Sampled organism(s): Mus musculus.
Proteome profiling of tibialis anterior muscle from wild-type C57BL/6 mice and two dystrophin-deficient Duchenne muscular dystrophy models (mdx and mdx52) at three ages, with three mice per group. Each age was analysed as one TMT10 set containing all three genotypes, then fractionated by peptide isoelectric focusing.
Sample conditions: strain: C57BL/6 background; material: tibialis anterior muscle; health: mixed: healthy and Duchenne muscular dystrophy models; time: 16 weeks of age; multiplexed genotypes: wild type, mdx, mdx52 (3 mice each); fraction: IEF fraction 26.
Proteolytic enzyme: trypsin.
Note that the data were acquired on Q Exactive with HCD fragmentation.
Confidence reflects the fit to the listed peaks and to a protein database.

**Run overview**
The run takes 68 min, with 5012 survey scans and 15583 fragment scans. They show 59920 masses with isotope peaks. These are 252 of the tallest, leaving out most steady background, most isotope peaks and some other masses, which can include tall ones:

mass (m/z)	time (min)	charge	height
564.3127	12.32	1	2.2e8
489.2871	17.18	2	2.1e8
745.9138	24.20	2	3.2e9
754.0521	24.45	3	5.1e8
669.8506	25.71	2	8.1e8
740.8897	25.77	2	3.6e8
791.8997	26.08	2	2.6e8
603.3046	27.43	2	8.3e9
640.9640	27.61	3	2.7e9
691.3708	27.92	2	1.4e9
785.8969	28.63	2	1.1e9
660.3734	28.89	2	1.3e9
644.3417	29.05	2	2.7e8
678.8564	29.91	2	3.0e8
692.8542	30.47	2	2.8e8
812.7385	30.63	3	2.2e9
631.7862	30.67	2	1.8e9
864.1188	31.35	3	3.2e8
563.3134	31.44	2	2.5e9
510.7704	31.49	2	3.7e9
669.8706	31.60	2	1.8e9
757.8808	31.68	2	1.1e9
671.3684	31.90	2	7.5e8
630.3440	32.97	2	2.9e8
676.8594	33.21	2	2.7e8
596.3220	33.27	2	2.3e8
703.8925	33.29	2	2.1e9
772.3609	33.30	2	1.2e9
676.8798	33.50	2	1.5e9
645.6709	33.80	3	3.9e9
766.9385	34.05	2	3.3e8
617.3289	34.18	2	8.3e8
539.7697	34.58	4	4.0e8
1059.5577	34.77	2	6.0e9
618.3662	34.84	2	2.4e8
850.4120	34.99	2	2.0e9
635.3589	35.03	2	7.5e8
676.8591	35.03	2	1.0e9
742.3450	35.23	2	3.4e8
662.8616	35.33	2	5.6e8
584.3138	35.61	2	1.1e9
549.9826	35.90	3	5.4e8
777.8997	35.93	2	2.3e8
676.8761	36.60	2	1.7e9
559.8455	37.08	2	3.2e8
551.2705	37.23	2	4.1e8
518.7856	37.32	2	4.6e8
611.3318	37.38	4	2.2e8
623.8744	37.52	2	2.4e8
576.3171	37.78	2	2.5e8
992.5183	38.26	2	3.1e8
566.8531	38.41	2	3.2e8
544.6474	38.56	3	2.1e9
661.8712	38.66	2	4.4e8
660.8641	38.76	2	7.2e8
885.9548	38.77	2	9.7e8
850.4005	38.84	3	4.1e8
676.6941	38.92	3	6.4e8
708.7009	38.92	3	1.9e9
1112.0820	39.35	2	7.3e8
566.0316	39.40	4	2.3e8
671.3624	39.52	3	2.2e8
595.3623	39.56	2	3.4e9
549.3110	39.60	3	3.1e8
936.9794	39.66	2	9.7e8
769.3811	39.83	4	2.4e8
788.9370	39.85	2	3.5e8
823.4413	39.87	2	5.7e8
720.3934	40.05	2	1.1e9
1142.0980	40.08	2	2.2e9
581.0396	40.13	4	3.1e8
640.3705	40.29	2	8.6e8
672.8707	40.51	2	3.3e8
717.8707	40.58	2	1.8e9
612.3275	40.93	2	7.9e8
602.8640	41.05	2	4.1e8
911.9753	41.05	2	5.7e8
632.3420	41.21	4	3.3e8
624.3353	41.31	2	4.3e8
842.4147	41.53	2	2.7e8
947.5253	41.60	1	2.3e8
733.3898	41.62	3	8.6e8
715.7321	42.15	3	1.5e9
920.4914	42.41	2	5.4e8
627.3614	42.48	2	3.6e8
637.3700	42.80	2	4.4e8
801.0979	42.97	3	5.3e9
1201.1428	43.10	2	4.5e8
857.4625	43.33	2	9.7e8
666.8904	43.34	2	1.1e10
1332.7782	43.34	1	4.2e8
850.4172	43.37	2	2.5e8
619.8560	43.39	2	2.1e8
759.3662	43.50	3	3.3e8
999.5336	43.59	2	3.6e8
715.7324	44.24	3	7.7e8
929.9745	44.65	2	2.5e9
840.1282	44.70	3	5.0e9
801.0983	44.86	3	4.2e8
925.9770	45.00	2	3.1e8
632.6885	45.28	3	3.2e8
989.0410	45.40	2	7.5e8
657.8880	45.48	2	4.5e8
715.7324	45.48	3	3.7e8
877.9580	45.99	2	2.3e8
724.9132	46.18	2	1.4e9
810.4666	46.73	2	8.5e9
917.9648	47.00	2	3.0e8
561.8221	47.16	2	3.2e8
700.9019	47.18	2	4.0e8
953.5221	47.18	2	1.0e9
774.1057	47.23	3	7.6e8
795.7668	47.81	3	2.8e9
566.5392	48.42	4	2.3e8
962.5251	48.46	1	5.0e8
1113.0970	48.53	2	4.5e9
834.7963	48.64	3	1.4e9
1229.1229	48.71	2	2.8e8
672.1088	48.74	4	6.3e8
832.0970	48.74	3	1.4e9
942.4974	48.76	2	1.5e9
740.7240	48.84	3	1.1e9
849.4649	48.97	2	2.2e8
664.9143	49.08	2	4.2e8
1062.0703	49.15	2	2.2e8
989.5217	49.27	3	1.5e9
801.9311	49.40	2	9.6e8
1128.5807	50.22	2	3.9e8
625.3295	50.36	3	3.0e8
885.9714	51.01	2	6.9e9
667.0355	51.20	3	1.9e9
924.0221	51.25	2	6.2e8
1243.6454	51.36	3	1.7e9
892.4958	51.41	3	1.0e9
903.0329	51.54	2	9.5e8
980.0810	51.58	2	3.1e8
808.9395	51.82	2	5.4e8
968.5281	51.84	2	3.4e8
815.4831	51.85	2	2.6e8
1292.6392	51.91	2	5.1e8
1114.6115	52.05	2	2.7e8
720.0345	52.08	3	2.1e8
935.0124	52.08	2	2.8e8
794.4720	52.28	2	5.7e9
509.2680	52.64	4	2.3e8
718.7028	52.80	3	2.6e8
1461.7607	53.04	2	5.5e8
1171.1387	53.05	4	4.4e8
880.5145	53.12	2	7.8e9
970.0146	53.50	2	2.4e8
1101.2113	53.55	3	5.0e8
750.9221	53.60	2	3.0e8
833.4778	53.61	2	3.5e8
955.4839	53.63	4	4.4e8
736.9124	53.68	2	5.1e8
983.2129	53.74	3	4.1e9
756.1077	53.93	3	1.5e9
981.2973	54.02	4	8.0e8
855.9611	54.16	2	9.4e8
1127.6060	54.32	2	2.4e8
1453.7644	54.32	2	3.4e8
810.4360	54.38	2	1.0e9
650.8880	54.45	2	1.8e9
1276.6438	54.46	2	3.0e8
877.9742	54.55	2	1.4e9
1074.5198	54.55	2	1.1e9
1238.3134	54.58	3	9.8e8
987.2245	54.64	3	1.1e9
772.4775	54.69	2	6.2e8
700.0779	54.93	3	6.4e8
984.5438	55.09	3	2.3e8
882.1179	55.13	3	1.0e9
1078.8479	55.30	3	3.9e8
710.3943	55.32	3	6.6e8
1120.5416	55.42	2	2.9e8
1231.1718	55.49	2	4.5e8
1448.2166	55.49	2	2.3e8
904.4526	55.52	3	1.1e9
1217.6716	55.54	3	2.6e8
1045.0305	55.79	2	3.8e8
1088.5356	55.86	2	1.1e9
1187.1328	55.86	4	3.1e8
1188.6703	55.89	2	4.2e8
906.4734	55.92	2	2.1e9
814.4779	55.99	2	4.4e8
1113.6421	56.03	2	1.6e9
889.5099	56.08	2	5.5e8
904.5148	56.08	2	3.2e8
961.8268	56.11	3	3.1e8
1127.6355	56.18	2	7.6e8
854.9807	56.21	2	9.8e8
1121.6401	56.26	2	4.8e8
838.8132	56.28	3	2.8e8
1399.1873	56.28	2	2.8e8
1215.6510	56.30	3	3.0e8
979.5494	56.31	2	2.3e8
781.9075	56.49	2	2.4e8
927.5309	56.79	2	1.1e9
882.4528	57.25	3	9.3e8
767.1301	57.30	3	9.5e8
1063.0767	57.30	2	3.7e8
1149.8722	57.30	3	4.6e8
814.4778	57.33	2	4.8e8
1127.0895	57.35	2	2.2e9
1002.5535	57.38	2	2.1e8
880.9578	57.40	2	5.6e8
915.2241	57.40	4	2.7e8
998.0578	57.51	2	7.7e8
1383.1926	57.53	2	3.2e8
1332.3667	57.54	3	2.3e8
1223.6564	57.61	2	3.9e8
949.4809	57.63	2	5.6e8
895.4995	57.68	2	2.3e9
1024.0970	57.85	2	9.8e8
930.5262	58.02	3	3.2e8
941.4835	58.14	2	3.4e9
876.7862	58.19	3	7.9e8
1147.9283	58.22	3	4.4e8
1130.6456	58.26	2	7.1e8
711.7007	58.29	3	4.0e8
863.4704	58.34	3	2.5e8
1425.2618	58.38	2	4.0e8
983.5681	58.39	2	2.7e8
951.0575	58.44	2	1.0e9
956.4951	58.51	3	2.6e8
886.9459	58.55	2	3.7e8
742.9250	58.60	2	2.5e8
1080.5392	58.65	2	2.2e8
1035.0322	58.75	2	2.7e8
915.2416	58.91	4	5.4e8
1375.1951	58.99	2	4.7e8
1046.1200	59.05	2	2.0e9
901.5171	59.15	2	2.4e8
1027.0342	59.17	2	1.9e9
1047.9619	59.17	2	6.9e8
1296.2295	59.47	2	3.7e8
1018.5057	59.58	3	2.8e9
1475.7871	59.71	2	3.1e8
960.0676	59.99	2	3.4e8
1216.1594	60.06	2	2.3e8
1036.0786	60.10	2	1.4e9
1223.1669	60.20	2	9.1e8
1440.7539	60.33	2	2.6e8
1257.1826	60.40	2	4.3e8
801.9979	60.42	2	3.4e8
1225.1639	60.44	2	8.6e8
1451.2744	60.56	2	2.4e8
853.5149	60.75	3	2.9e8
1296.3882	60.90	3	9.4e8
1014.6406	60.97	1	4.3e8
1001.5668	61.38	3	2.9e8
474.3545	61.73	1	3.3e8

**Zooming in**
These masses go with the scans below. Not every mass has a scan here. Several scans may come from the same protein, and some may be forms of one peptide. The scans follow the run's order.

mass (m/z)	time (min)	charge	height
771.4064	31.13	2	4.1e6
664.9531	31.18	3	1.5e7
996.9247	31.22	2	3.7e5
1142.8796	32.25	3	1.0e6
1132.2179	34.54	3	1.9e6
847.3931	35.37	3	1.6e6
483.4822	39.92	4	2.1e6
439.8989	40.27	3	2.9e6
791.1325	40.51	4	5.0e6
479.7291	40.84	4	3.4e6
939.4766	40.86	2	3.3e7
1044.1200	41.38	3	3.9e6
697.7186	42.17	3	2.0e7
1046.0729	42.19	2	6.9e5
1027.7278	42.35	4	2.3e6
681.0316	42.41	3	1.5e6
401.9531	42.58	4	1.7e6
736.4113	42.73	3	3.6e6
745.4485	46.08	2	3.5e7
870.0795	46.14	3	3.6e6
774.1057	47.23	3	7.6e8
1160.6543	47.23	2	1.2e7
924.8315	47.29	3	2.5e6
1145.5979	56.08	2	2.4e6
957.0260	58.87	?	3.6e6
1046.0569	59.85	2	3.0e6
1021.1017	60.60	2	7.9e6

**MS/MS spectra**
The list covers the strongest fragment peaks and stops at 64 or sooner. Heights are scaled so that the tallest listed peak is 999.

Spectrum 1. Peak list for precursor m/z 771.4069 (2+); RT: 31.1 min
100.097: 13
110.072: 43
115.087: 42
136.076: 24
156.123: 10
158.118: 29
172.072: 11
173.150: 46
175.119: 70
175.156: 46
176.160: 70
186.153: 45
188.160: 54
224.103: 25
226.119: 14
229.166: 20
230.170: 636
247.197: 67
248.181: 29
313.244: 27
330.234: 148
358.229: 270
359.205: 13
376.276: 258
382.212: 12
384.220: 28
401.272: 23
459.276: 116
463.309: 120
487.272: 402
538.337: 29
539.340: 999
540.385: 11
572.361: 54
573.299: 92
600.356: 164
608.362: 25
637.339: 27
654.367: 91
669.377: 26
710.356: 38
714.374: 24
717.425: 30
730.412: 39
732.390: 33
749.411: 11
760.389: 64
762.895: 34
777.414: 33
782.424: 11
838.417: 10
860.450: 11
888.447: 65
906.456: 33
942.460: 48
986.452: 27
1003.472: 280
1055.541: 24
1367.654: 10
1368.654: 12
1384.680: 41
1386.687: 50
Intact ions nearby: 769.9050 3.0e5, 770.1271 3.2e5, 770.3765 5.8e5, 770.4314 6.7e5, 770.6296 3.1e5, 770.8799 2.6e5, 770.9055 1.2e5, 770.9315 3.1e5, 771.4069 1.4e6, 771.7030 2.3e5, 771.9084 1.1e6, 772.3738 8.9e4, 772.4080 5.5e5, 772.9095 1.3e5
Candidate: [+229.1629]-QEIC[+57.0215]QN[+0.9840]YK[+229.1629]
Estimated probability: 99%
Annotated peaks: imm(Y) at 136.076; cleaved tag at 230.170; a1 at 330.234; b1 at 358.229; y1 at 376.276; a2 at 459.276; b2 at 487.272; y2 at 539.340; a3 at 572.361; b3 at 600.356; y3-NH3 at 637.339; y3 at 654.367; a4 at 732.390; b4 at 760.389; p-NH3^2 at 762.895; y4 at 782.424; a5 at 860.450; b5 at 888.447; y5 at 942.460; b6-NH3 at 986.452; b6 at 1003.472; y6 at 1055.541

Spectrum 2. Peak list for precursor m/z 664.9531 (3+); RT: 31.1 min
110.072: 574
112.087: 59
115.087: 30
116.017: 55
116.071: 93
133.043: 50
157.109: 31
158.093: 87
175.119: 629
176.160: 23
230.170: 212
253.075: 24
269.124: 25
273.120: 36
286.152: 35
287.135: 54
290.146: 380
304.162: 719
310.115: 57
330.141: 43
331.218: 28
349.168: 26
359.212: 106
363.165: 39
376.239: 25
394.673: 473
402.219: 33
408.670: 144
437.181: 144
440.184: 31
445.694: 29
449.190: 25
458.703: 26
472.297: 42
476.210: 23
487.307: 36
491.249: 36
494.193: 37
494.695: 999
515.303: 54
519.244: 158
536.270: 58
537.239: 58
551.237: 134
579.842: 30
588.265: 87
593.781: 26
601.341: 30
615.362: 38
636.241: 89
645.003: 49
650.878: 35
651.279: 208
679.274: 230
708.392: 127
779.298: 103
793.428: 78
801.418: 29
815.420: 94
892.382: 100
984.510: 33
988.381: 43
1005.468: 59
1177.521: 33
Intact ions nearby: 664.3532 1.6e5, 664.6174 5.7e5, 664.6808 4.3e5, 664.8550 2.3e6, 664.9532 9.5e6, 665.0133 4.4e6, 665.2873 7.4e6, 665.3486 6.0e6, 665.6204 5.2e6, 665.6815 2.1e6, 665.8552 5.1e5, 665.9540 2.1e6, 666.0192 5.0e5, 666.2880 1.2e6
Candidate: [+229.1629]-EC[+57.0215]C[+57.0215]HGDLLE[+14.0157]C[+57.0215]ADDR
Estimated probability: 90%
Annotated peaks: imm(H) at 110.072; imm(R-NH3) at 112.087; imm(C(cam)) at 133.043; y1-H2O at 157.109; y1-NH3 at 158.093; y1 at 175.119; cleaved tag at 230.170; y2-NH3 at 273.120; y2 at 290.146; y5-NH3^2 at 310.115; a1 at 331.218; b1 at 359.212; b4^2 at 408.670; b5^2 at 437.181; y4 at 476.210; a2 at 491.249; b6^2 at 494.695; b2 at 519.244; b7^2 at 551.237; y5 at 636.241; a3 at 651.279; b3 at 679.274; y6 at 779.298; y7 at 892.382; b6 at 988.381; y8 at 1005.468; y10 at 1177.521

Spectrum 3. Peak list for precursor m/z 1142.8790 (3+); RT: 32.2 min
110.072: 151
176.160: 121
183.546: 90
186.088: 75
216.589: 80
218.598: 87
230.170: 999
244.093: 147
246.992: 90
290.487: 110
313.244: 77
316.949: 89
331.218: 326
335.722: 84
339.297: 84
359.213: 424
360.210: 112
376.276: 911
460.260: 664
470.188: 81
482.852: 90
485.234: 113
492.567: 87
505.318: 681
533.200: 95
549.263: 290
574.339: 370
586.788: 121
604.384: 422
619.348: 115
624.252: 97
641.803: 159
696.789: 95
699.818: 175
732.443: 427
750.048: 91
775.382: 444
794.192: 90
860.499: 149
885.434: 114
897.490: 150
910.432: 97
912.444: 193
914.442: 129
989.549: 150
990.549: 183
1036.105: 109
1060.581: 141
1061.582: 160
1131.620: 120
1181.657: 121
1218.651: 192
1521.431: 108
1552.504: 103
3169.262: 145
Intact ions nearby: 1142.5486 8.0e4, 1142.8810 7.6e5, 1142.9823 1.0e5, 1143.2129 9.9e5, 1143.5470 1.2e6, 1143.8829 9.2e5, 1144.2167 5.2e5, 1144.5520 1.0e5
Candidate: [+229.1629]-ETPW[+31.9898]HGQGQDQGQGPSQESAAEQGAVEK[+229.1629]
Estimated probability: 90%
Annotated peaks: imm(H) at 110.072; int. GQ at 186.088; cleaved tag at 230.170; int. QD at 244.093; a1 at 331.218; b1 at 359.213; y1 at 376.276; b2 at 460.260; b6^2 at 485.234; y2 at 505.318; b7^2 at 549.263; y3 at 604.384; b9^2 at 641.803; y5 at 732.443; b4 at 775.382; y6 at 860.499; b5 at 912.444; y16-NH3^2 at 914.442; y7 at 989.549; y7 iso1 at 990.549; y8 at 1060.581; y8 iso1 at 1061.582; y9 at 1131.620; y10 at 1218.651

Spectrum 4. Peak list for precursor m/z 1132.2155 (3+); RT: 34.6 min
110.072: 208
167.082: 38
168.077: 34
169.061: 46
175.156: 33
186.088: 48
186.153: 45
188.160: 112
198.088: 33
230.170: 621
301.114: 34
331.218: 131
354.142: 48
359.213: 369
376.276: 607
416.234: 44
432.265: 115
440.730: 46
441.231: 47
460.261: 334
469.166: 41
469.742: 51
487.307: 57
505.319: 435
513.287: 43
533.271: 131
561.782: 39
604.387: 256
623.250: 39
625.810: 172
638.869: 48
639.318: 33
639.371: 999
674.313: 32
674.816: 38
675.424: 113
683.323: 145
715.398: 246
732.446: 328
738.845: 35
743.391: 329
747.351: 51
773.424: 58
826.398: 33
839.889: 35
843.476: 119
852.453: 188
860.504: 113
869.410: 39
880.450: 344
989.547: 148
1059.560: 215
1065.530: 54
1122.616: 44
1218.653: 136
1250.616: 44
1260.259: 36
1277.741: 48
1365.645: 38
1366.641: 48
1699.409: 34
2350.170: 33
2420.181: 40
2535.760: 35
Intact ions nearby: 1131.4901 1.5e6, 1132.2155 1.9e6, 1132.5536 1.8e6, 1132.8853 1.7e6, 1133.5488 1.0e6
Relative to scan 3, the neutral mass is about 31.99 Da lighter. Shared peaks include that scan's b2, y1, y2, y3, y5, y6, y7 and y10. Moved by the same mass, divided by the ion's charge: that scan's b4 to 743.391, b5 to 880.450, b7^2 to 533.271, b9^2 to 625.810.
Candidate: [+229.1629]-ETPWHGQGQDQGQGPSQESAAEQGAVEK[+229.1629]
Estimated probability: 99%
Annotated peaks: imm(H) at 110.072; int. GQ at 186.088; cleaved tag at 230.170; int. GQD at 301.114; a1 at 331.218; b1 at 359.213; y1 at 376.276; a2 at 432.265; b5^2 at 440.730; b5^2 iso1 at 441.231; b2 at 460.261; y2-H2O at 487.307; y2 at 505.319; b7^2 at 533.271; b8^2 at 561.782; y3 at 604.387; b9^2 at 625.810; b10-H2O^2 at 674.313; b10-NH3^2 at 674.816; y4 at 675.424; b10^2 at 683.323; a4 at 715.398; y5 at 732.446; b11-NH3^2 at 738.845; b4 at 743.391; b11^2 at 747.351; b13^2 at 839.889; y6-NH3 at 843.476; a5 at 852.453; y6 at 860.504; b5 at 880.450; y7 at 989.547; b7 at 1065.530; y10 at 1218.653; b9 at 1250.616; b10 at 1365.645; b10 iso1 at 1366.641

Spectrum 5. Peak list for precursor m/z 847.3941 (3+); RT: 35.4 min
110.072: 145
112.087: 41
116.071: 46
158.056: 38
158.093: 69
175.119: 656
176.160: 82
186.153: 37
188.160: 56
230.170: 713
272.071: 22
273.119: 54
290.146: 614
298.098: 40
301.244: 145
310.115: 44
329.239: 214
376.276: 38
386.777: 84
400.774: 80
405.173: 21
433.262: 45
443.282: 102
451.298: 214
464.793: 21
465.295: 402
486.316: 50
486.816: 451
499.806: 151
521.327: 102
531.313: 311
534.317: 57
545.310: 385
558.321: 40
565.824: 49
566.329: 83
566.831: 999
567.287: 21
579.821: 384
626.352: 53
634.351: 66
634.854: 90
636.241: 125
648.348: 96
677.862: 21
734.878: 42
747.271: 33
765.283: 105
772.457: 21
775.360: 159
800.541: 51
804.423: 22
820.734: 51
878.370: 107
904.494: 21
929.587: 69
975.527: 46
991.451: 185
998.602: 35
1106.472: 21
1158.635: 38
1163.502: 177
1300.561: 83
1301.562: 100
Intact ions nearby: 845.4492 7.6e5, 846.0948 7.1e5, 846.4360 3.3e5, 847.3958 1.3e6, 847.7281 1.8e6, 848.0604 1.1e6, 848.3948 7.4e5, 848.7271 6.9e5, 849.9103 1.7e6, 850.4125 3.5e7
Relative to scan 2, the neutral mass is about 547.32 Da heavier. Shared peaks include scan 2's y1, y2 and y5.
Candidate: [+229.1629]-VNK[+229.1629]EC[+57.0215]C[+47.9847]HGDLLEC[+57.0215]ADDR
Estimated probability: 90%
Annotated peaks: imm(H) at 110.072; imm(R-NH3) at 112.087; y1-NH3 at 158.093; y1 at 175.119; cleaved tag at 230.170; y2-NH3 at 273.119; y2 at 290.146; a1 at 301.244; y5-NH3^2 at 310.115; b1 at 329.239; b3^2 at 400.774; y3 at 405.173; b2 at 443.282; b4^2 at 465.295; b5^2 at 545.310; y5 at 636.241; y6-H2O at 747.271; y6 at 765.283; b9^2 at 775.360; b3 at 800.541; y7 at 878.370; b4 at 929.587; y8 at 991.451; y9 at 1106.472; y10 at 1163.502; y11 at 1300.561; y11 iso1 at 1301.562

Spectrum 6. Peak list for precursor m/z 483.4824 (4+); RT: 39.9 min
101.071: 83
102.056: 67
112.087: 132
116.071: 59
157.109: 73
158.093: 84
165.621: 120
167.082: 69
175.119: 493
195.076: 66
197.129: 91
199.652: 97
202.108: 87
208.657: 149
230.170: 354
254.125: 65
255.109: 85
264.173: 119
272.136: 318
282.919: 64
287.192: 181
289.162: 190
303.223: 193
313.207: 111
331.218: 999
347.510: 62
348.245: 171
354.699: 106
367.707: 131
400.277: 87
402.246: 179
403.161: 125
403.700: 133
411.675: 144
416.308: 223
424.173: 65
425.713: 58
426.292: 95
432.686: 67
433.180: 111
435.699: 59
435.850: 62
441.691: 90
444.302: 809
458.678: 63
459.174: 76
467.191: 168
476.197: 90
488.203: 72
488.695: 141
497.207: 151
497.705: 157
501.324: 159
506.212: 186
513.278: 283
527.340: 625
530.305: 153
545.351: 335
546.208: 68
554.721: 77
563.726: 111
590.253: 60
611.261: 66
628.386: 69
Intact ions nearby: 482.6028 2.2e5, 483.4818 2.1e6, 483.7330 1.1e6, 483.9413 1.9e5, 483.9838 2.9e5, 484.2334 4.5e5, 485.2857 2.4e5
Candidate: [+229.1629]-TITM[+15.9949]LDEQGEQLNR plus a calcium ion in place of two protons (+37.947 Da), site not determined
Estimated probability: 90%
Annotated peaks: imm(Q) at 101.071; imm(E) at 102.056; imm(R-NH3) at 112.087; y1-H2O at 157.109; y1-NH3 at 158.093; y1 at 175.119; cleaved tag at 230.170; y2-NH3 at 272.136; y2 at 289.162; a1 at 303.223; b1 at 331.218; y3 at 402.246; a2 at 416.308; b2-H2O at 426.292; y7-H2O^2 at 432.686; y7-NH3^2 at 433.180; y7^2 at 441.691; b2 at 444.302; y8-H2O^2 at 497.207; y8-H2O^2 iso1 at 497.705; y8^2 at 506.212; y4-NH3 at 513.278; b3-H2O at 527.340; y4 at 530.305; b3 at 545.351; y9-H2O^2 at 554.721; y9^2 at 563.726; y10-H2O^2 at 611.261; b4-CH4SO at 628.386

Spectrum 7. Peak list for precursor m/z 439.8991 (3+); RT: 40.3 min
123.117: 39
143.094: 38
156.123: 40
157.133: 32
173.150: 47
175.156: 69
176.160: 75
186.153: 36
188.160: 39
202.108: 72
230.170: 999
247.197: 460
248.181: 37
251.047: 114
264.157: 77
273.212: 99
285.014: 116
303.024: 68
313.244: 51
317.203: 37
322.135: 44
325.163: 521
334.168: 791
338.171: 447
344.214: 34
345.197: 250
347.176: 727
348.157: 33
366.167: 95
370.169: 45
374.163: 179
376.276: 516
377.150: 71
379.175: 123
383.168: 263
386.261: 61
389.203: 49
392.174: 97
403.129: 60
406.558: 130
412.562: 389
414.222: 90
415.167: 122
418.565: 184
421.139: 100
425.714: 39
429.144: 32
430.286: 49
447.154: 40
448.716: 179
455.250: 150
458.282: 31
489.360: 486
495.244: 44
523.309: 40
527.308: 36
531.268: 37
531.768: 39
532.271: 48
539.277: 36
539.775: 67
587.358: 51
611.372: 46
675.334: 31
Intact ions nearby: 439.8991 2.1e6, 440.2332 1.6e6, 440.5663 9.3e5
Candidate: [+229.1629]-DLM[+15.9949]ADLK[+229.1629] plus a calcium ion in place of two protons (+37.947 Da), site not determined
Estimated probability: 25%
Annotated peaks: cleaved tag at 230.170; a1 at 317.203; b1 at 345.197; y1 at 376.276; p-CH4SO^3 at 418.565; a2 at 430.286; b2 at 458.282; y2 at 489.360

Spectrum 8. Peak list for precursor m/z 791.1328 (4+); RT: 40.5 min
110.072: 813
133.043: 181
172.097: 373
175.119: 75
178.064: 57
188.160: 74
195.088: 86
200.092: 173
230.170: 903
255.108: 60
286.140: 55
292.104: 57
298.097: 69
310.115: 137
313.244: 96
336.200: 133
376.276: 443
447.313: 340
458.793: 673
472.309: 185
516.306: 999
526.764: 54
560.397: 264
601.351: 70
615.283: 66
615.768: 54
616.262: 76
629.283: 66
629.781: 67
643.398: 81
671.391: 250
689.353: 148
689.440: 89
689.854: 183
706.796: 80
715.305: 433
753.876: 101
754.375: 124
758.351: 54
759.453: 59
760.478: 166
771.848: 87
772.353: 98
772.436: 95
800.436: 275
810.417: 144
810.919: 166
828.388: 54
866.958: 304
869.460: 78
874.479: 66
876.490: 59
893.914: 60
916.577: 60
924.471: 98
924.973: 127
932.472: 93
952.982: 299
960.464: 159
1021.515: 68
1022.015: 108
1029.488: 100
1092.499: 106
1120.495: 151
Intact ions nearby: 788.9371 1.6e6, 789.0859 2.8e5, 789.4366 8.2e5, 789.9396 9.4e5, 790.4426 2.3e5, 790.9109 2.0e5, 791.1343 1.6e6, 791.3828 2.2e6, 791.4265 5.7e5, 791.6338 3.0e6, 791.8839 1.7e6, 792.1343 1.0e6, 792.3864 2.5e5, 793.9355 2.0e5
Candidate: [+229.1629]-VNK[+100.0160]EC[+57.0215]C[+57.0215]HGDLLEC[+57.0215]ADDRAELAK[+229.1629]
Estimated probability: 90%
Annotated peaks: imm(H) at 110.072; imm(C(cam)) at 133.043; int. HG at 195.088; cleaved tag at 230.170; int. GDL at 286.140; int. C[+57.0215]H at 298.097; int. HGD at 310.115; b3^2 at 336.200; y1 at 376.276; y2 at 447.313; y6^2 at 458.793; y7^2 at 516.306; y3 at 560.397; b7^2 at 629.283; b7^2 iso1 at 629.781; a3 at 643.398; b3 at 671.391; y10^2 at 689.353; y4 at 689.440; y10^2 iso1 at 689.854; b9-NH3^2 at 706.796; b9^2 at 715.305; y11^2 at 753.876; y11^2 iso1 at 754.375; y5 at 760.478; b10^2 at 771.848; b10^2 iso1 at 772.353; a4 at 772.436; b4 at 800.436; y12^2 at 810.417; y12^2 iso1 at 810.919; b11^2 at 828.388; y13^2 at 866.958; y6 at 916.577; y14^2 at 924.471; y14^2 iso1 at 924.973; a5 at 932.472; y15^2 at 952.982; b5 at 960.464; y16^2 at 1021.515; y16^2 iso1 at 1022.015; a6 at 1092.499; b6 at 1120.495

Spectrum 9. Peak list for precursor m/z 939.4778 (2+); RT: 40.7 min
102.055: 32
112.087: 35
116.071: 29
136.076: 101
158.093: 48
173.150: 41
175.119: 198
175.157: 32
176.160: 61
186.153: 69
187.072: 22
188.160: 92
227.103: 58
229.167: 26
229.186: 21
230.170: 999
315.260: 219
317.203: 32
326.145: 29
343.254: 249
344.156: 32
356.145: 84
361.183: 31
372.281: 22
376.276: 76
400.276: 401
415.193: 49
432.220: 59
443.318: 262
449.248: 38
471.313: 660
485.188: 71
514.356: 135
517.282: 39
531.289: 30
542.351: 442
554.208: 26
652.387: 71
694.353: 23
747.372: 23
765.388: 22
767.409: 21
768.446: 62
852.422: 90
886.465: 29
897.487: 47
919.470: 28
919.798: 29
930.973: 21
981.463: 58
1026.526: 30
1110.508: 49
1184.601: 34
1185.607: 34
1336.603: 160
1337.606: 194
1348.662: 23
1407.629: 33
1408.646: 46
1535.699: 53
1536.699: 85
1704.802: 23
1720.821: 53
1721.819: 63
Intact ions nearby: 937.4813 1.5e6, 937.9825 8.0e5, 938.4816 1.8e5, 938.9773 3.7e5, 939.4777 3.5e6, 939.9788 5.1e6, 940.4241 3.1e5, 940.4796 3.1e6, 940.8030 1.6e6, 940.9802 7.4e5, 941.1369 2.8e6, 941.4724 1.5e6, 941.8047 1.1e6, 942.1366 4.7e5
Candidate: [+229.1629]-LGAAPEEESAYVAGER
Estimated probability: 99%
Annotated peaks: imm(E) at 102.055; imm(R-NH3) at 112.087; imm(Y) at 136.076; y1-NH3 at 158.093; y1 at 175.119; int. GE at 187.072; int. PE at 227.103; cleaved tag at 230.170; a1 at 315.260; b1 at 343.254; y3-NH3 at 344.156; int. PEE at 356.145; y3 at 361.183; a2 at 372.281; b2 at 400.276; y4-NH3 at 415.193; y4 at 432.220; a3 at 443.318; b3 at 471.313; int. PEEE at 485.188; a4 at 514.356; y5 at 531.289; b4 at 542.351; y6 at 694.353; y7-H2O at 747.372; y7 at 765.388; b6 at 768.446; y8 at 852.422; b7 at 897.487; y9 at 981.463; b8 at 1026.526; y10 at 1110.508; b10 at 1184.601; b10 iso1 at 1185.607; y12 at 1336.603; y12 iso1 at 1337.606; y13 at 1407.629; y15 at 1535.699; y15 iso1 at 1536.699

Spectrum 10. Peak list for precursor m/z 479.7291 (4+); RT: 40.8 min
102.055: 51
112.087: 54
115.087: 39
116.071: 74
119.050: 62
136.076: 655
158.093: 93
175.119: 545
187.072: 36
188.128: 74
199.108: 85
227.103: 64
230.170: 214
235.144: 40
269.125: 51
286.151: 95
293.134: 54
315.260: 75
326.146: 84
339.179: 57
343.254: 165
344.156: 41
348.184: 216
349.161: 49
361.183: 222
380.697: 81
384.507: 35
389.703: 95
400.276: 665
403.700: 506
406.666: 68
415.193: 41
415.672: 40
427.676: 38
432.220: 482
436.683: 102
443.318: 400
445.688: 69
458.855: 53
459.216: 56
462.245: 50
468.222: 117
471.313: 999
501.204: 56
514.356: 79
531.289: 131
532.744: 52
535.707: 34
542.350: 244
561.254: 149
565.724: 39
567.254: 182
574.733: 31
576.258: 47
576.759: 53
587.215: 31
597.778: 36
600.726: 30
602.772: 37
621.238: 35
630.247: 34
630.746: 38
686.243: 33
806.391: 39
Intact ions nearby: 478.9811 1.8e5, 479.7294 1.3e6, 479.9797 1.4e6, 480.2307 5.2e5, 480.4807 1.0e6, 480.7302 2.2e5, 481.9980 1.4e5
Against scan 9, this peptide measures about 37.95 Da heavier. Recurring here: that scan's b1, b2, b3, b4, y1, y3, y4 and y5. Shifted by that mass: scan 9's b6 to 806.391.
Candidate: [+229.1629]-LGAAPEEESAYVAGER plus a calcium ion in place of two protons (+37.947 Da), site not determined
Estimated probability: 90%
Annotated peaks: imm(E) at 102.055; imm(R-NH3) at 112.087; imm(Y) at 136.076; y1-NH3 at 158.093; y1 at 175.119; int. GE at 187.072; cleaved tag at 230.170; y2-H2O at 286.151; a1 at 315.260; b1 at 343.254; y3-NH3 at 344.156; y3 at 361.183; b2 at 400.276; y4-NH3 at 415.193; y4 at 432.220; a3 at 443.318; b3 at 471.313; a4 at 514.356; y5 at 531.289; b4 at 542.350; y11-H2O^2 at 630.247; y11-H2O^2 iso1 at 630.746; b6 at 806.391

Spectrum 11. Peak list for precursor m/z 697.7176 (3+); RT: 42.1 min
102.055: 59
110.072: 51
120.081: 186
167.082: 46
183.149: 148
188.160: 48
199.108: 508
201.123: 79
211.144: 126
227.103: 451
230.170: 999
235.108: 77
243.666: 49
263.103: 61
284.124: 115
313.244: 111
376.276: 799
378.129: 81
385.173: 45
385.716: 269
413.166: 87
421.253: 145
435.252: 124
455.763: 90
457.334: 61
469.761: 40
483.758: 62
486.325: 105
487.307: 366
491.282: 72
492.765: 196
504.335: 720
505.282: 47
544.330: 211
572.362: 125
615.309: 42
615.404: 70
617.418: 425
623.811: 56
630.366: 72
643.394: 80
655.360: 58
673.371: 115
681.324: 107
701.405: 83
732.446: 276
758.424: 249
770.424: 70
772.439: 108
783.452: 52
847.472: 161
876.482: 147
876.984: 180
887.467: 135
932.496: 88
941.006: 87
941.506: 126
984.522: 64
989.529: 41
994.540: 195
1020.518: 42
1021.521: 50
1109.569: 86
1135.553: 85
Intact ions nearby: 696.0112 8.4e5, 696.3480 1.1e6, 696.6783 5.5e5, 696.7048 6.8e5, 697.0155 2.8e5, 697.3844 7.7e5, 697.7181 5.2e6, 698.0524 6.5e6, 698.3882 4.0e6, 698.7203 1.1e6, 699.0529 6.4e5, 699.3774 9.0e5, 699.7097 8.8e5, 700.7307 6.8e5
Candidate: IPEGEK[+229.1629]VDFDDIQK[+229.1629]
Estimated probability: 99%
Annotated peaks: imm(E) at 102.055; imm(F) at 120.081; a2 at 183.149; b2 at 211.144; cleaved tag at 230.170; int. PEG at 284.124; y1 at 376.276; int. DFD at 378.129; int. PEGE at 413.166; y2-H2O at 486.325; y2-NH3 at 487.307; y2 at 504.335; int. GEK[+229.1629] at 544.330; int. K[+229.1629]VD at 572.362; y3 at 617.418; int. GEK[+229.1629]V at 643.394; int. EGEK[+229.1629] at 673.371; int. EK[+229.1629]VD at 701.405; y4 at 732.446; int. PEGEK[+229.1629] at 770.424; y9^2 at 783.452; y5 at 847.472; y11^2 at 876.482; y11^2 iso1 at 876.984; y12-NH3^2 at 932.496; y12^2 at 941.006; y12^2 iso1 at 941.506; y13^2 at 989.529; y6 at 994.540; y7 at 1109.569

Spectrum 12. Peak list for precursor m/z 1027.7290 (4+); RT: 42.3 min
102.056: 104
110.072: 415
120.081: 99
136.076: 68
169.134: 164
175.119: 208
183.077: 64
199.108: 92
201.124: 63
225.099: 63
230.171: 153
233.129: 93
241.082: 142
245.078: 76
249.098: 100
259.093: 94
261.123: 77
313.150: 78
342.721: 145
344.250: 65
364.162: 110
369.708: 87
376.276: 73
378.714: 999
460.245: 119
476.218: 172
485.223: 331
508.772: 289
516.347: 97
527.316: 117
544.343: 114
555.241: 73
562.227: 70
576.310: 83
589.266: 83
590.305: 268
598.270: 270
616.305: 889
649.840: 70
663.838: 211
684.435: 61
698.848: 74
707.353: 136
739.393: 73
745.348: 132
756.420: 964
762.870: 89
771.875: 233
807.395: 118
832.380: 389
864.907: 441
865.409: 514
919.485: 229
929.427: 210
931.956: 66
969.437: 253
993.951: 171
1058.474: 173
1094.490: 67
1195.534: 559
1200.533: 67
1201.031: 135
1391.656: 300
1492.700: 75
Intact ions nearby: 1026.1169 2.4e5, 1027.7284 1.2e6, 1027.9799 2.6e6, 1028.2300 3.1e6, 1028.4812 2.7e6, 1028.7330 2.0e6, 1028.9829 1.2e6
Candidate: [+229.1629]-RSAPDYPYFSEADEEEAGSSVVTPVPEHSEPSQER
Estimated probability: 99%
Annotated peaks: imm(E) at 102.056; imm(H) at 110.072; imm(F) at 120.081; imm(Y) at 136.076; y1 at 175.119; int. TP at 199.108; int. VT at 201.124; int. HS at 225.099; cleaved tag at 230.171; int. YP-CO at 233.129; int. EE-H2O at 241.082; int. DE at 245.078; int. EE at 259.093; int. YP at 261.123; int. PSQ at 313.150; int. PEH at 364.162; b5-H2O^2 at 369.708; b5^2 at 378.714; b6^2 at 460.245; y8-H2O^2 at 476.218; y8^2 at 485.223; b7^2 at 508.772; a3 at 516.347; b3-NH3 at 527.316; b3 at 544.343; y10-H2O^2 at 589.266; b8^2 at 590.305; y10^2 at 598.270; y5 at 616.305; b9^2 at 663.838; b10-NH3^2 at 698.848; b10^2 at 707.353; b5-NH3 at 739.393; y6 at 745.348; b5 at 756.420; b11-H2O^2 at 762.870; b11^2 at 771.875; b12^2 at 807.395; y7 at 832.380; b13^2 at 864.907; b13^2 iso1 at 865.409; b6 at 919.485; b14^2 at 929.427; y8 at 969.437; b15^2 at 993.951; b16^2 at 1058.474; y10 at 1195.534; b20-H2O^2 at 1200.533; b20-H2O^2 iso1 at 1201.031; y12 at 1391.656; y13 at 1492.700

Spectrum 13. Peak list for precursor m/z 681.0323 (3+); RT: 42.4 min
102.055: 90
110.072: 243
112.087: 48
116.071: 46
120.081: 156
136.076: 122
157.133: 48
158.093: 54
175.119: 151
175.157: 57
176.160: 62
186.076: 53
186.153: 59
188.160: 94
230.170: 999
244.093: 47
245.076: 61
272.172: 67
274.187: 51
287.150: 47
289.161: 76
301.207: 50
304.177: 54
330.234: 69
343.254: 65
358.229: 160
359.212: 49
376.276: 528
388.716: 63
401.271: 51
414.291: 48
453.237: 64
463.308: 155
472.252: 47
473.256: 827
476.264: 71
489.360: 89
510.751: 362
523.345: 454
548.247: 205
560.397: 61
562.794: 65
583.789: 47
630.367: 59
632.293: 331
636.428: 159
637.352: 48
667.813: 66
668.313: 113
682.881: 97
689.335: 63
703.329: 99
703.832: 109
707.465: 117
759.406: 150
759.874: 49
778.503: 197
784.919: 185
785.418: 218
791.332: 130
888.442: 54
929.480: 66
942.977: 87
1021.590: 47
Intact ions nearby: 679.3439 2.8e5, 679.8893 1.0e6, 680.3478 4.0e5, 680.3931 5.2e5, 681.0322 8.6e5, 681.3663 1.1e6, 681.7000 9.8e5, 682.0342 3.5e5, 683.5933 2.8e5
Candidate: [+229.1629]-QDFREDQDAAIFK[+229.1629]
Estimated probability: 99%
Annotated peaks: imm(E) at 102.055; imm(R-NH3) at 112.087; imm(F) at 120.081; cleaved tag at 230.170; int. DQ at 244.093; int. ED at 245.076; int. FR at 304.177; a1 at 330.234; b1 at 358.229; y1 at 376.276; b4^2 at 388.716; b5^2 at 453.237; b2 at 473.256; b6^2 at 510.751; y2 at 523.345; int. DFRE at 548.247; b8^2 at 632.293; y3 at 636.428; b9^2 at 667.813; b10^2 at 703.329; b10^2 iso1 at 703.832; y4 at 707.465; b4-NH3 at 759.406; b11^2 at 759.874; y5 at 778.503; y11^2 at 784.919; y11^2 iso1 at 785.418; b5-NH3 at 888.442; y7 at 1021.590

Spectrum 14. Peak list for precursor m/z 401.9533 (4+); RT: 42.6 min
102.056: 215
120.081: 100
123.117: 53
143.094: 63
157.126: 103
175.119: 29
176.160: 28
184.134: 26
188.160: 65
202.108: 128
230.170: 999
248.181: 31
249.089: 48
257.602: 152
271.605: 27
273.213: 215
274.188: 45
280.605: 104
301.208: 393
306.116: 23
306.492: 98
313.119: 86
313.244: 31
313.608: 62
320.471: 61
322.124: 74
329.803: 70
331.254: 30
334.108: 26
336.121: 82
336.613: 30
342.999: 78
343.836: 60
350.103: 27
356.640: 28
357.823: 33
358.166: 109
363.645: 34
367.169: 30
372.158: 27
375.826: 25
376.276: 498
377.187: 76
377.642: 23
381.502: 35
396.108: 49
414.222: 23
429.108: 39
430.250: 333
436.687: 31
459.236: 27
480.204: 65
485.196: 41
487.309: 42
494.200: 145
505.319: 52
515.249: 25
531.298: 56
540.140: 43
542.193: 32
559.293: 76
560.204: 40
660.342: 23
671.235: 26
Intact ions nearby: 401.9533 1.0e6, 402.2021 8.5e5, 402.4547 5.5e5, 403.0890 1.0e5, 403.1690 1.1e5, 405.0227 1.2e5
Candidate: [+229.1629]-AEEEFNIEK[+229.1629] + a calcium ion in place of two protons (+37.947 Da) (site open)
Estimated probability: 90%
Annotated peaks: imm(E) at 102.056; imm(F) at 120.081; cleaved tag at 230.170; a1 at 273.213; b1 at 301.208; y1 at 376.276; y4-NH3^2 at 377.187; b2 at 430.250; y5^2 at 459.236; a3 at 531.298; int. FNIE[+37.9469] at 542.193; b3 at 559.293

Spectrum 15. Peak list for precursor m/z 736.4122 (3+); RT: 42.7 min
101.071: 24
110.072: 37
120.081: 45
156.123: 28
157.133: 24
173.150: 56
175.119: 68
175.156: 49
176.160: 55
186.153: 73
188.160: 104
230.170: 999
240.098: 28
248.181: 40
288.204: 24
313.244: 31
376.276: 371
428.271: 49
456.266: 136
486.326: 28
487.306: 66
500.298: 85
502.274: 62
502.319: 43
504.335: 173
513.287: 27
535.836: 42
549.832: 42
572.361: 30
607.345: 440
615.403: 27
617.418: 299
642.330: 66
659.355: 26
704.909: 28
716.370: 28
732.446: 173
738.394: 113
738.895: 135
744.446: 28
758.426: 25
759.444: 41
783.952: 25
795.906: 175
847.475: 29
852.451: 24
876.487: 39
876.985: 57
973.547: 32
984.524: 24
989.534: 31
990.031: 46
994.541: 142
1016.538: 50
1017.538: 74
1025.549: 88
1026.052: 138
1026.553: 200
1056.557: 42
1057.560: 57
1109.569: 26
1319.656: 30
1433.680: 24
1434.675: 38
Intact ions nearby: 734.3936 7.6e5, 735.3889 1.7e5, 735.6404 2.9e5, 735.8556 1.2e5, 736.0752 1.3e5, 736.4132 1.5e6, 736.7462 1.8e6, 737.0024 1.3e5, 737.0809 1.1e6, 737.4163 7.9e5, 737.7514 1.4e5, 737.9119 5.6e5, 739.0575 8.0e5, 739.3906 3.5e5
Against scan 11, this peptide measures about 116.08 Da heavier. Shared peaks include scan 11's y1, y2, y3, y4, y5, y6, y7 and y11^2.
Candidate: [+229.1629]-PEGEK[+229.1629]VDFDDIQK[+229.1629]
Estimated probability: 99%
Annotated peaks: imm(Q) at 101.071; imm(F) at 120.081; cleaved tag at 230.170; y1 at 376.276; a2 at 428.271; b2 at 456.266; y2-H2O at 486.326; y2-NH3 at 487.306; b5^2 at 500.298; y2 at 504.335; b3 at 513.287; b6^2 at 549.832; int. K[+229.1629]VD at 572.361; b7^2 at 607.345; y3 at 617.418; b4 at 642.330; y4 at 732.446; b9^2 at 738.394; b9^2 iso1 at 738.895; b10^2 at 795.906; y5 at 847.475; b11^2 at 852.451; y11^2 at 876.487; y11^2 iso1 at 876.985; y6 at 994.541; y7 at 1109.569

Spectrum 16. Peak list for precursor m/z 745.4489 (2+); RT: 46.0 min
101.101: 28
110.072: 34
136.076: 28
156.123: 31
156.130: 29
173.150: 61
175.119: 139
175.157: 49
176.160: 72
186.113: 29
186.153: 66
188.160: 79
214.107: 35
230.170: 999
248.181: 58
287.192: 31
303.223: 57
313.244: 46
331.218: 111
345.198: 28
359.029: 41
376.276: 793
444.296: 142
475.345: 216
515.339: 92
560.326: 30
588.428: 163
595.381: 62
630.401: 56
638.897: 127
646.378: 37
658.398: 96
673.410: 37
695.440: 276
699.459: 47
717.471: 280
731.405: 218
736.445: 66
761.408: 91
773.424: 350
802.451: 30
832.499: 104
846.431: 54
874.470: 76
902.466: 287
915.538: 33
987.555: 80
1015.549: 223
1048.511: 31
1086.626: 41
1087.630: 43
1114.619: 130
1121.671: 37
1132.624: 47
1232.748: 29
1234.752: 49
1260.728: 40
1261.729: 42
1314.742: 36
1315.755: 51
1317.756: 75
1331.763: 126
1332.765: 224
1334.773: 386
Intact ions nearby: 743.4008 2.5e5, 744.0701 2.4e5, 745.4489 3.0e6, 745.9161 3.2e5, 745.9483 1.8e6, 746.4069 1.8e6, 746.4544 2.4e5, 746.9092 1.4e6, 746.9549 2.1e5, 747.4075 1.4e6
Candidate: [+229.1629]-LSK[+100.0160]DELVK[+229.1629]
Estimated probability: 90%
Annotated peaks: cleaved tag at 230.170; y1 at 376.276; y2 at 475.345; y3 at 588.428; a3 at 630.401; b3 at 658.398; y4-H2O at 699.459; y4 at 717.471; p-H2O^2 at 736.445; b4 at 773.424; y5 at 832.499; a5 at 874.470; b5 at 902.466; a6 at 987.555; b6 at 1015.549; a7 at 1086.626; a7 iso1 at 1087.630; b7 at 1114.619

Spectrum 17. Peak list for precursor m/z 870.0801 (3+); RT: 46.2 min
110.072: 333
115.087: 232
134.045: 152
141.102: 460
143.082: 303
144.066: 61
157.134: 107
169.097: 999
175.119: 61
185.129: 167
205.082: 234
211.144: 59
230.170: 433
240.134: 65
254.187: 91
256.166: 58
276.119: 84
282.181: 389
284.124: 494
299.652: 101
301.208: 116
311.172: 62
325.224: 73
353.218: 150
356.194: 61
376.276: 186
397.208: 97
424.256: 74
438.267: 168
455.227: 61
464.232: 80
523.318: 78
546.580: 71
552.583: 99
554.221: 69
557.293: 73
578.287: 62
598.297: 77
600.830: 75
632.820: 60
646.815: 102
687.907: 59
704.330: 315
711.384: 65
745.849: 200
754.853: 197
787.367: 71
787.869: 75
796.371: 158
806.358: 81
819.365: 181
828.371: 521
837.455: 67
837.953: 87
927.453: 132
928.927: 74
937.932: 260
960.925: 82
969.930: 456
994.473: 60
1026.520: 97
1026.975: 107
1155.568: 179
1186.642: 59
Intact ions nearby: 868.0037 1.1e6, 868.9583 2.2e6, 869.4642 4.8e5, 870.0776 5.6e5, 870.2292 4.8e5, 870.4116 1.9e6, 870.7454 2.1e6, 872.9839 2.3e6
Candidate: [+229.1629]-AHC[+57.0215]LSEVEHDTM[+15.9949]PADLPAIAAD
Estimated probability: 98%
Annotated peaks: imm(H) at 110.072; y1 at 134.045; y2 at 205.082; cleaved tag at 230.170; int. AIA at 256.166; y3 at 276.119; int. LPA at 282.181; int. PAD at 284.124; b3^2 at 299.652; b1 at 301.208; int. PAIA at 353.218; b4^2 at 356.194; int. PADL at 397.208; int. PAIAA at 424.256; b2 at 438.267; b6-H2O^2 at 455.227; b6^2 at 464.232; y6 at 557.293; b8^2 at 578.287; b3 at 598.297; b9^2 at 646.815; b10^2 at 704.330; b4 at 711.384; b11-H2O^2 at 745.849; b11^2 at 754.853; b12-H2O^2 at 819.365; b12^2 at 828.371; b6 at 927.453; b15-H2O^2 at 960.925; b15^2 at 969.930; b7 at 1026.520; b8 at 1155.568

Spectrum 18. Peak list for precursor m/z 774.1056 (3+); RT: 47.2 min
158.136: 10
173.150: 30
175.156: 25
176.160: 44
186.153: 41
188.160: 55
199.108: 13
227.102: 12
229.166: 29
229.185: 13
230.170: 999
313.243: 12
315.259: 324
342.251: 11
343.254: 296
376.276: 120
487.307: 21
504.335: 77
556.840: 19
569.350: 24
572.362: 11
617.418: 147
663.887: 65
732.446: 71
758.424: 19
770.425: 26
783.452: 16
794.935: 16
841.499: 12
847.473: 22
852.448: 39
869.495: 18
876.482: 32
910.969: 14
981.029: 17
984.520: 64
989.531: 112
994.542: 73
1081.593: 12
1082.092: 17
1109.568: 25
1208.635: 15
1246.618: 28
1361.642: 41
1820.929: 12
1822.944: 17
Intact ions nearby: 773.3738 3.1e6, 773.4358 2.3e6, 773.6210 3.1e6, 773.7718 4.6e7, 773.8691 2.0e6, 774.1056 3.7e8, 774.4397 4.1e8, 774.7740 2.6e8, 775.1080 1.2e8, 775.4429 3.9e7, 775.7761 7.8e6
Compared with scan 11, this peptide measures about 229.16 Da heavier. The peaks in common include that scan's y3, y4, y5, y6, y7, y9^2, y11^2 and y13^2.
Candidate: [+229.1629]-IPEGEK[+229.1629]VDFDDIQK[+229.1629]
Estimated probability: 99%
Annotated peaks: int. PE-CO at 199.108; int. PE at 227.102; cleaved tag at 230.170; a1 at 315.259; b1 at 343.254; y1 at 376.276; y2-NH3 at 487.307; y2 at 504.335; b6^2 at 556.840; b3 at 569.350; int. K[+229.1629]VD at 572.362; y3 at 617.418; b8^2 at 663.887; y4 at 732.446; int. PEGEK[+229.1629] at 770.425; y9^2 at 783.452; b10^2 at 794.935; y5 at 847.473; b11^2 at 852.448; int. PEGEK[+229.1629]V at 869.495; y11^2 at 876.482; y13^2 at 989.531; y6 at 994.542; y7 at 1109.568; y8 at 1208.635

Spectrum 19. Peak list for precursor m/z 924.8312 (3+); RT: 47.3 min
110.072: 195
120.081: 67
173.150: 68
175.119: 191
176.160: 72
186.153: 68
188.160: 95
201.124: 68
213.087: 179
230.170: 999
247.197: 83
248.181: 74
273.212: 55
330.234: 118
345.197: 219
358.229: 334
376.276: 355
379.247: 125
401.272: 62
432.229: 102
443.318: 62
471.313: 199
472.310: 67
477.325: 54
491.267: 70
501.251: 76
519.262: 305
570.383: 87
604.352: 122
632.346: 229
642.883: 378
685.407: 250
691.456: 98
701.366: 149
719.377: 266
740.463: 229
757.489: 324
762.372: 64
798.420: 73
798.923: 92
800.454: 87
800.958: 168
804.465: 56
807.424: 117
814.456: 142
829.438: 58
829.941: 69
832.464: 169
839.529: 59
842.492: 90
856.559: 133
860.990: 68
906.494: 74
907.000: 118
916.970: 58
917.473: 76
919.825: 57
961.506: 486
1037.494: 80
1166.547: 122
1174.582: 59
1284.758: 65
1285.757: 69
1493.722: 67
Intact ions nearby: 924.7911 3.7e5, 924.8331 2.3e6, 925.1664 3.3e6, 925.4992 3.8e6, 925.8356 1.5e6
Candidate: [+229.1629]-DSSISLEPDLSN[+0.9840]GGSNIVPQRK[+229.1629]
Estimated probability: 98%
Annotated peaks: int. SI at 201.124; int. PD at 213.087; cleaved tag at 230.170; b1 at 345.197; y1 at 376.276; y4^2 at 379.247; b2 at 432.229; a3 at 491.267; b3-H2O at 501.251; b3 at 519.262; a4 at 604.352; b4 at 632.346; y10^2 at 642.883; b5-H2O at 701.366; b5 at 719.377; y4-NH3 at 740.463; y4 at 757.489; y13^2 at 800.454; a6 at 804.465; b6-H2O at 814.456; b6 at 832.464; y5-NH3 at 839.529; y5 at 856.559; y15^2 at 906.494; y15^2 iso1 at 907.000; b7 at 961.506; y10 at 1284.758; y10 iso1 at 1285.757

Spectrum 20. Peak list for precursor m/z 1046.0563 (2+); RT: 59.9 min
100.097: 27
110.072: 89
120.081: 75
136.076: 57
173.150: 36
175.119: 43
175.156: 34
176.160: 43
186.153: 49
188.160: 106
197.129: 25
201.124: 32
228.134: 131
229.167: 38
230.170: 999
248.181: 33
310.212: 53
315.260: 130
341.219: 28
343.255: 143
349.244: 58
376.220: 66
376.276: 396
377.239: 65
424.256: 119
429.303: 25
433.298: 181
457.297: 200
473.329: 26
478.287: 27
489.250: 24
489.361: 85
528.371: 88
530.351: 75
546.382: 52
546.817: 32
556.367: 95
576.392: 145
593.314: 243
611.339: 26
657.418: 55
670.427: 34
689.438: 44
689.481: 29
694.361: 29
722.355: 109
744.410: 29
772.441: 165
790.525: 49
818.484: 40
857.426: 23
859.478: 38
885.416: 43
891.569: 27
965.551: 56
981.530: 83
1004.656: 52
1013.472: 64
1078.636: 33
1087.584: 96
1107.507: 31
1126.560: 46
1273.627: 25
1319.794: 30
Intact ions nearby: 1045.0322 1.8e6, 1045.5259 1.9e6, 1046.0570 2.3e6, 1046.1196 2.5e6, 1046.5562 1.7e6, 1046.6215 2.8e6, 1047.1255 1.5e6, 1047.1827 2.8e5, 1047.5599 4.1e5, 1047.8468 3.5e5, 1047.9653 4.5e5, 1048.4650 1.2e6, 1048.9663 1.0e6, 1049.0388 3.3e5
Candidate: [+229.1629]-FTDEYQLFEE[+14.0157]LGK[+229.1629]
Estimated probability: 80%
Competing matches: [+229.1629]-FTDEYQLFE[+14.0157]ELGK[+229.1629], probability 10%
Annotated peaks under the best match: imm(F) at 120.081; imm(Y) at 136.076; cleaved tag at 230.170; a1 at 349.244; y1 at 376.276; b1 at 377.239; y2 at 433.298; b2 at 478.287; y3-H2O at 528.371; y3 at 546.382; b3 at 593.314; y4 at 689.438; a4 at 694.361; b4 at 722.355; y5 at 818.484; a5 at 857.426; b5 at 885.416; y6 at 965.551; b6 at 1013.472; y7 at 1078.636; b7 at 1126.560; b8 at 1273.627

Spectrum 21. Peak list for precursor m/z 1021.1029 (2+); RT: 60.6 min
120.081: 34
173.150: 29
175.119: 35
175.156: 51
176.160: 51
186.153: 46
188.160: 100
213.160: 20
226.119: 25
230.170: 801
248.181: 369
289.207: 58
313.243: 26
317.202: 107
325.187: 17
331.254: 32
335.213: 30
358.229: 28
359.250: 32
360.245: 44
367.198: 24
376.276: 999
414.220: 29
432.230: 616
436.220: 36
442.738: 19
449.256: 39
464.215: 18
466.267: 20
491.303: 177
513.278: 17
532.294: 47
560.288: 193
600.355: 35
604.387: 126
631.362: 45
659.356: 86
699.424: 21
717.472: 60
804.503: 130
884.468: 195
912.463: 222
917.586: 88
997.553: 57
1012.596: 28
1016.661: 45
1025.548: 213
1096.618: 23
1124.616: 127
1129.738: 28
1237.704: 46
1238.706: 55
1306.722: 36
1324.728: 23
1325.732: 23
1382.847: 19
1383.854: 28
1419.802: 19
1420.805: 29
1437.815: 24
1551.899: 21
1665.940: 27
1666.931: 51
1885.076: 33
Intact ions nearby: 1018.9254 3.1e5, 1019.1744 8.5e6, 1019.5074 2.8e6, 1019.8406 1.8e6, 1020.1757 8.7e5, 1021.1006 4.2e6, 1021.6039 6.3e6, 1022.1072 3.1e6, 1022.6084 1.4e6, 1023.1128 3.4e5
Candidate: [+229.1629]-SDQVN[-17.0265]GVLVLSLLDK[+229.1629]
Estimated probability: 70%
Annotated peaks: int. VL at 213.160; cleaved tag at 230.170; a1 at 289.207; b1 at 317.202; y1-NH3 at 359.250; int. N[-17.0265]GVL at 367.198; y1 at 376.276; b2-H2O at 414.220; b2 at 432.230; y2 at 491.303; a3 at 532.294; b3 at 560.288; y3 at 604.387; a4 at 631.362; b4 at 659.356; y4 at 717.472; y5 at 804.503; a7 at 884.468; b7 at 912.463; y6 at 917.586; a8 at 997.553; p-NH3^2 at 1012.596; y7 at 1016.661; b8 at 1025.548; a9 at 1096.618; b9 at 1124.616; y8 at 1129.738; b10 at 1237.704; b10 iso1 at 1238.706; b11-H2O at 1306.722; b11 at 1324.728; b11 iso1 at 1325.732; y11 at 1382.847; y11 iso1 at 1383.854; b12-H2O at 1419.802; b12-H2O iso1 at 1420.805; b12 at 1437.815; b14 at 1665.940; b14 iso1 at 1666.931

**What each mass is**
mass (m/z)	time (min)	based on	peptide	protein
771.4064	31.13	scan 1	[+229.1629]-QEIC[+57.0215]QN[+0.9840]YK[+229.1629]	Anxa6
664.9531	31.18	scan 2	[+229.1629]-EC[+57.0215]C[+57.0215]HGDLLE[+14.0157]C[+57.0215]ADDR	Alb
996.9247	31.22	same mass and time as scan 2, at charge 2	[+229.1629]-EC[+57.0215]C[+57.0215]HGDLLE[+14.0157]C[+57.0215]ADDR	Alb
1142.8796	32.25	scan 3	[+229.1629]-ETPW[+31.9898]HGQGQDQGQGPSQESAAEQGAVEK[+229.1629]	Sypl2
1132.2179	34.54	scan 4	[+229.1629]-ETPWHGQGQDQGQGPSQESAAEQGAVEK[+229.1629]	Sypl2
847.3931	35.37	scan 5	[+229.1629]-VNK[+229.1629]EC[+57.0215]C[+47.9847]HGDLLEC[+57.0215]ADDR	Alb
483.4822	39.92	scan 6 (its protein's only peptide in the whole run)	[+229.1629]-TITM[+15.9949]LDEQGEQLNR plus a calcium ion in place of two protons (+37.947 Da), site not determined	Snap23 (rests on one peptide)
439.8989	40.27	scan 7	[+229.1629]-DLM[+15.9949]ADLK[+229.1629] with a calcium ion in place of two protons (+37.947 Da) (unlocalised) (only a guess)	Anxa6, if the peptide is right
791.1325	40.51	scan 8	[+229.1629]-VNK[+100.0160]EC[+57.0215]C[+57.0215]HGDLLEC[+57.0215]ADDRAELAK[+229.1629]	Alb
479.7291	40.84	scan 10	[+229.1629]-LGAAPEEESAYVAGER with a calcium ion in place of two protons (+37.947 Da) (unlocalised)	Nsfl1c
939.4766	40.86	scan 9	[+229.1629]-LGAAPEEESAYVAGER	Nsfl1c
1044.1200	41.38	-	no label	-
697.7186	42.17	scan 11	IPEGEK[+229.1629]VDFDDIQK[+229.1629]	Tnnt3
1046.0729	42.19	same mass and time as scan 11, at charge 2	IPEGEK[+229.1629]VDFDDIQK[+229.1629]	Tnnt3
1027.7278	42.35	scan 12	[+229.1629]-RSAPDYPYFSEADEEEAGSSVVTPVPEHSEPSQER	Cmya5
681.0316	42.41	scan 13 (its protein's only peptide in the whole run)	[+229.1629]-QDFREDQDAAIFK[+229.1629]	Irf9 (rests on one peptide)
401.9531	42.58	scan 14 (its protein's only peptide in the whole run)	[+229.1629]-AEEEFNIEK[+229.1629] with a calcium ion in place of two protons (+37.947 Da); the site is not settled	Atp6v1e1 (or a close relative) (rests on one peptide)
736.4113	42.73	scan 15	[+229.1629]-PEGEK[+229.1629]VDFDDIQK[+229.1629]	Tnnt3
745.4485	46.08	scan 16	[+229.1629]-LSK[+100.0160]DELVK[+229.1629]	Col6a1
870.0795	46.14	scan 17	[+229.1629]-AHC[+57.0215]LSEVEHDTM[+15.9949]PADLPAIAAD	Alb
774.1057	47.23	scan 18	[+229.1629]-IPEGEK[+229.1629]VDFDDIQK[+229.1629]	Tnnt3
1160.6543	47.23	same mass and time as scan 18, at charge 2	[+229.1629]-IPEGEK[+229.1629]VDFDDIQK[+229.1629]	Tnnt3
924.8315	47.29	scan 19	[+229.1629]-DSSISLEPDLSN[+0.9840]GGSNIVPQRK[+229.1629]	Cmya5
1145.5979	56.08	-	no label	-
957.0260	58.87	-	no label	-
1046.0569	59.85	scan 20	[+229.1629]-FTDEYQLFEE[+14.0157]LGK[+229.1629] (site uncertain)	Camk2d (or a close relative)
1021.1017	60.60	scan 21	[+229.1629]-SDQVN[-17.0265]GVLVLSLLDK[+229.1629] (uncertain)	Cavin1, if the peptide is right

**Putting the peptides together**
- Scans 2, 5, 8 and 17: 4 peptides of Albumin (Alb, P07724). These scans cover residues 265-286 and 311-332 of its 608 residues.
- Scans 11, 15 and 18: 2 peptides of Troponin T, fast skeletal muscle (Tnnt3, Q9QZ47). These scans cover residues 62-75 of its 272 residues.
- Scans 12 and 19: 2 peptides of Cardiomyopathy-associated protein 5 (Cmya5, E9QLJ0). These scans cover residues 264-285 and 1141-1175 of its 3676 residues.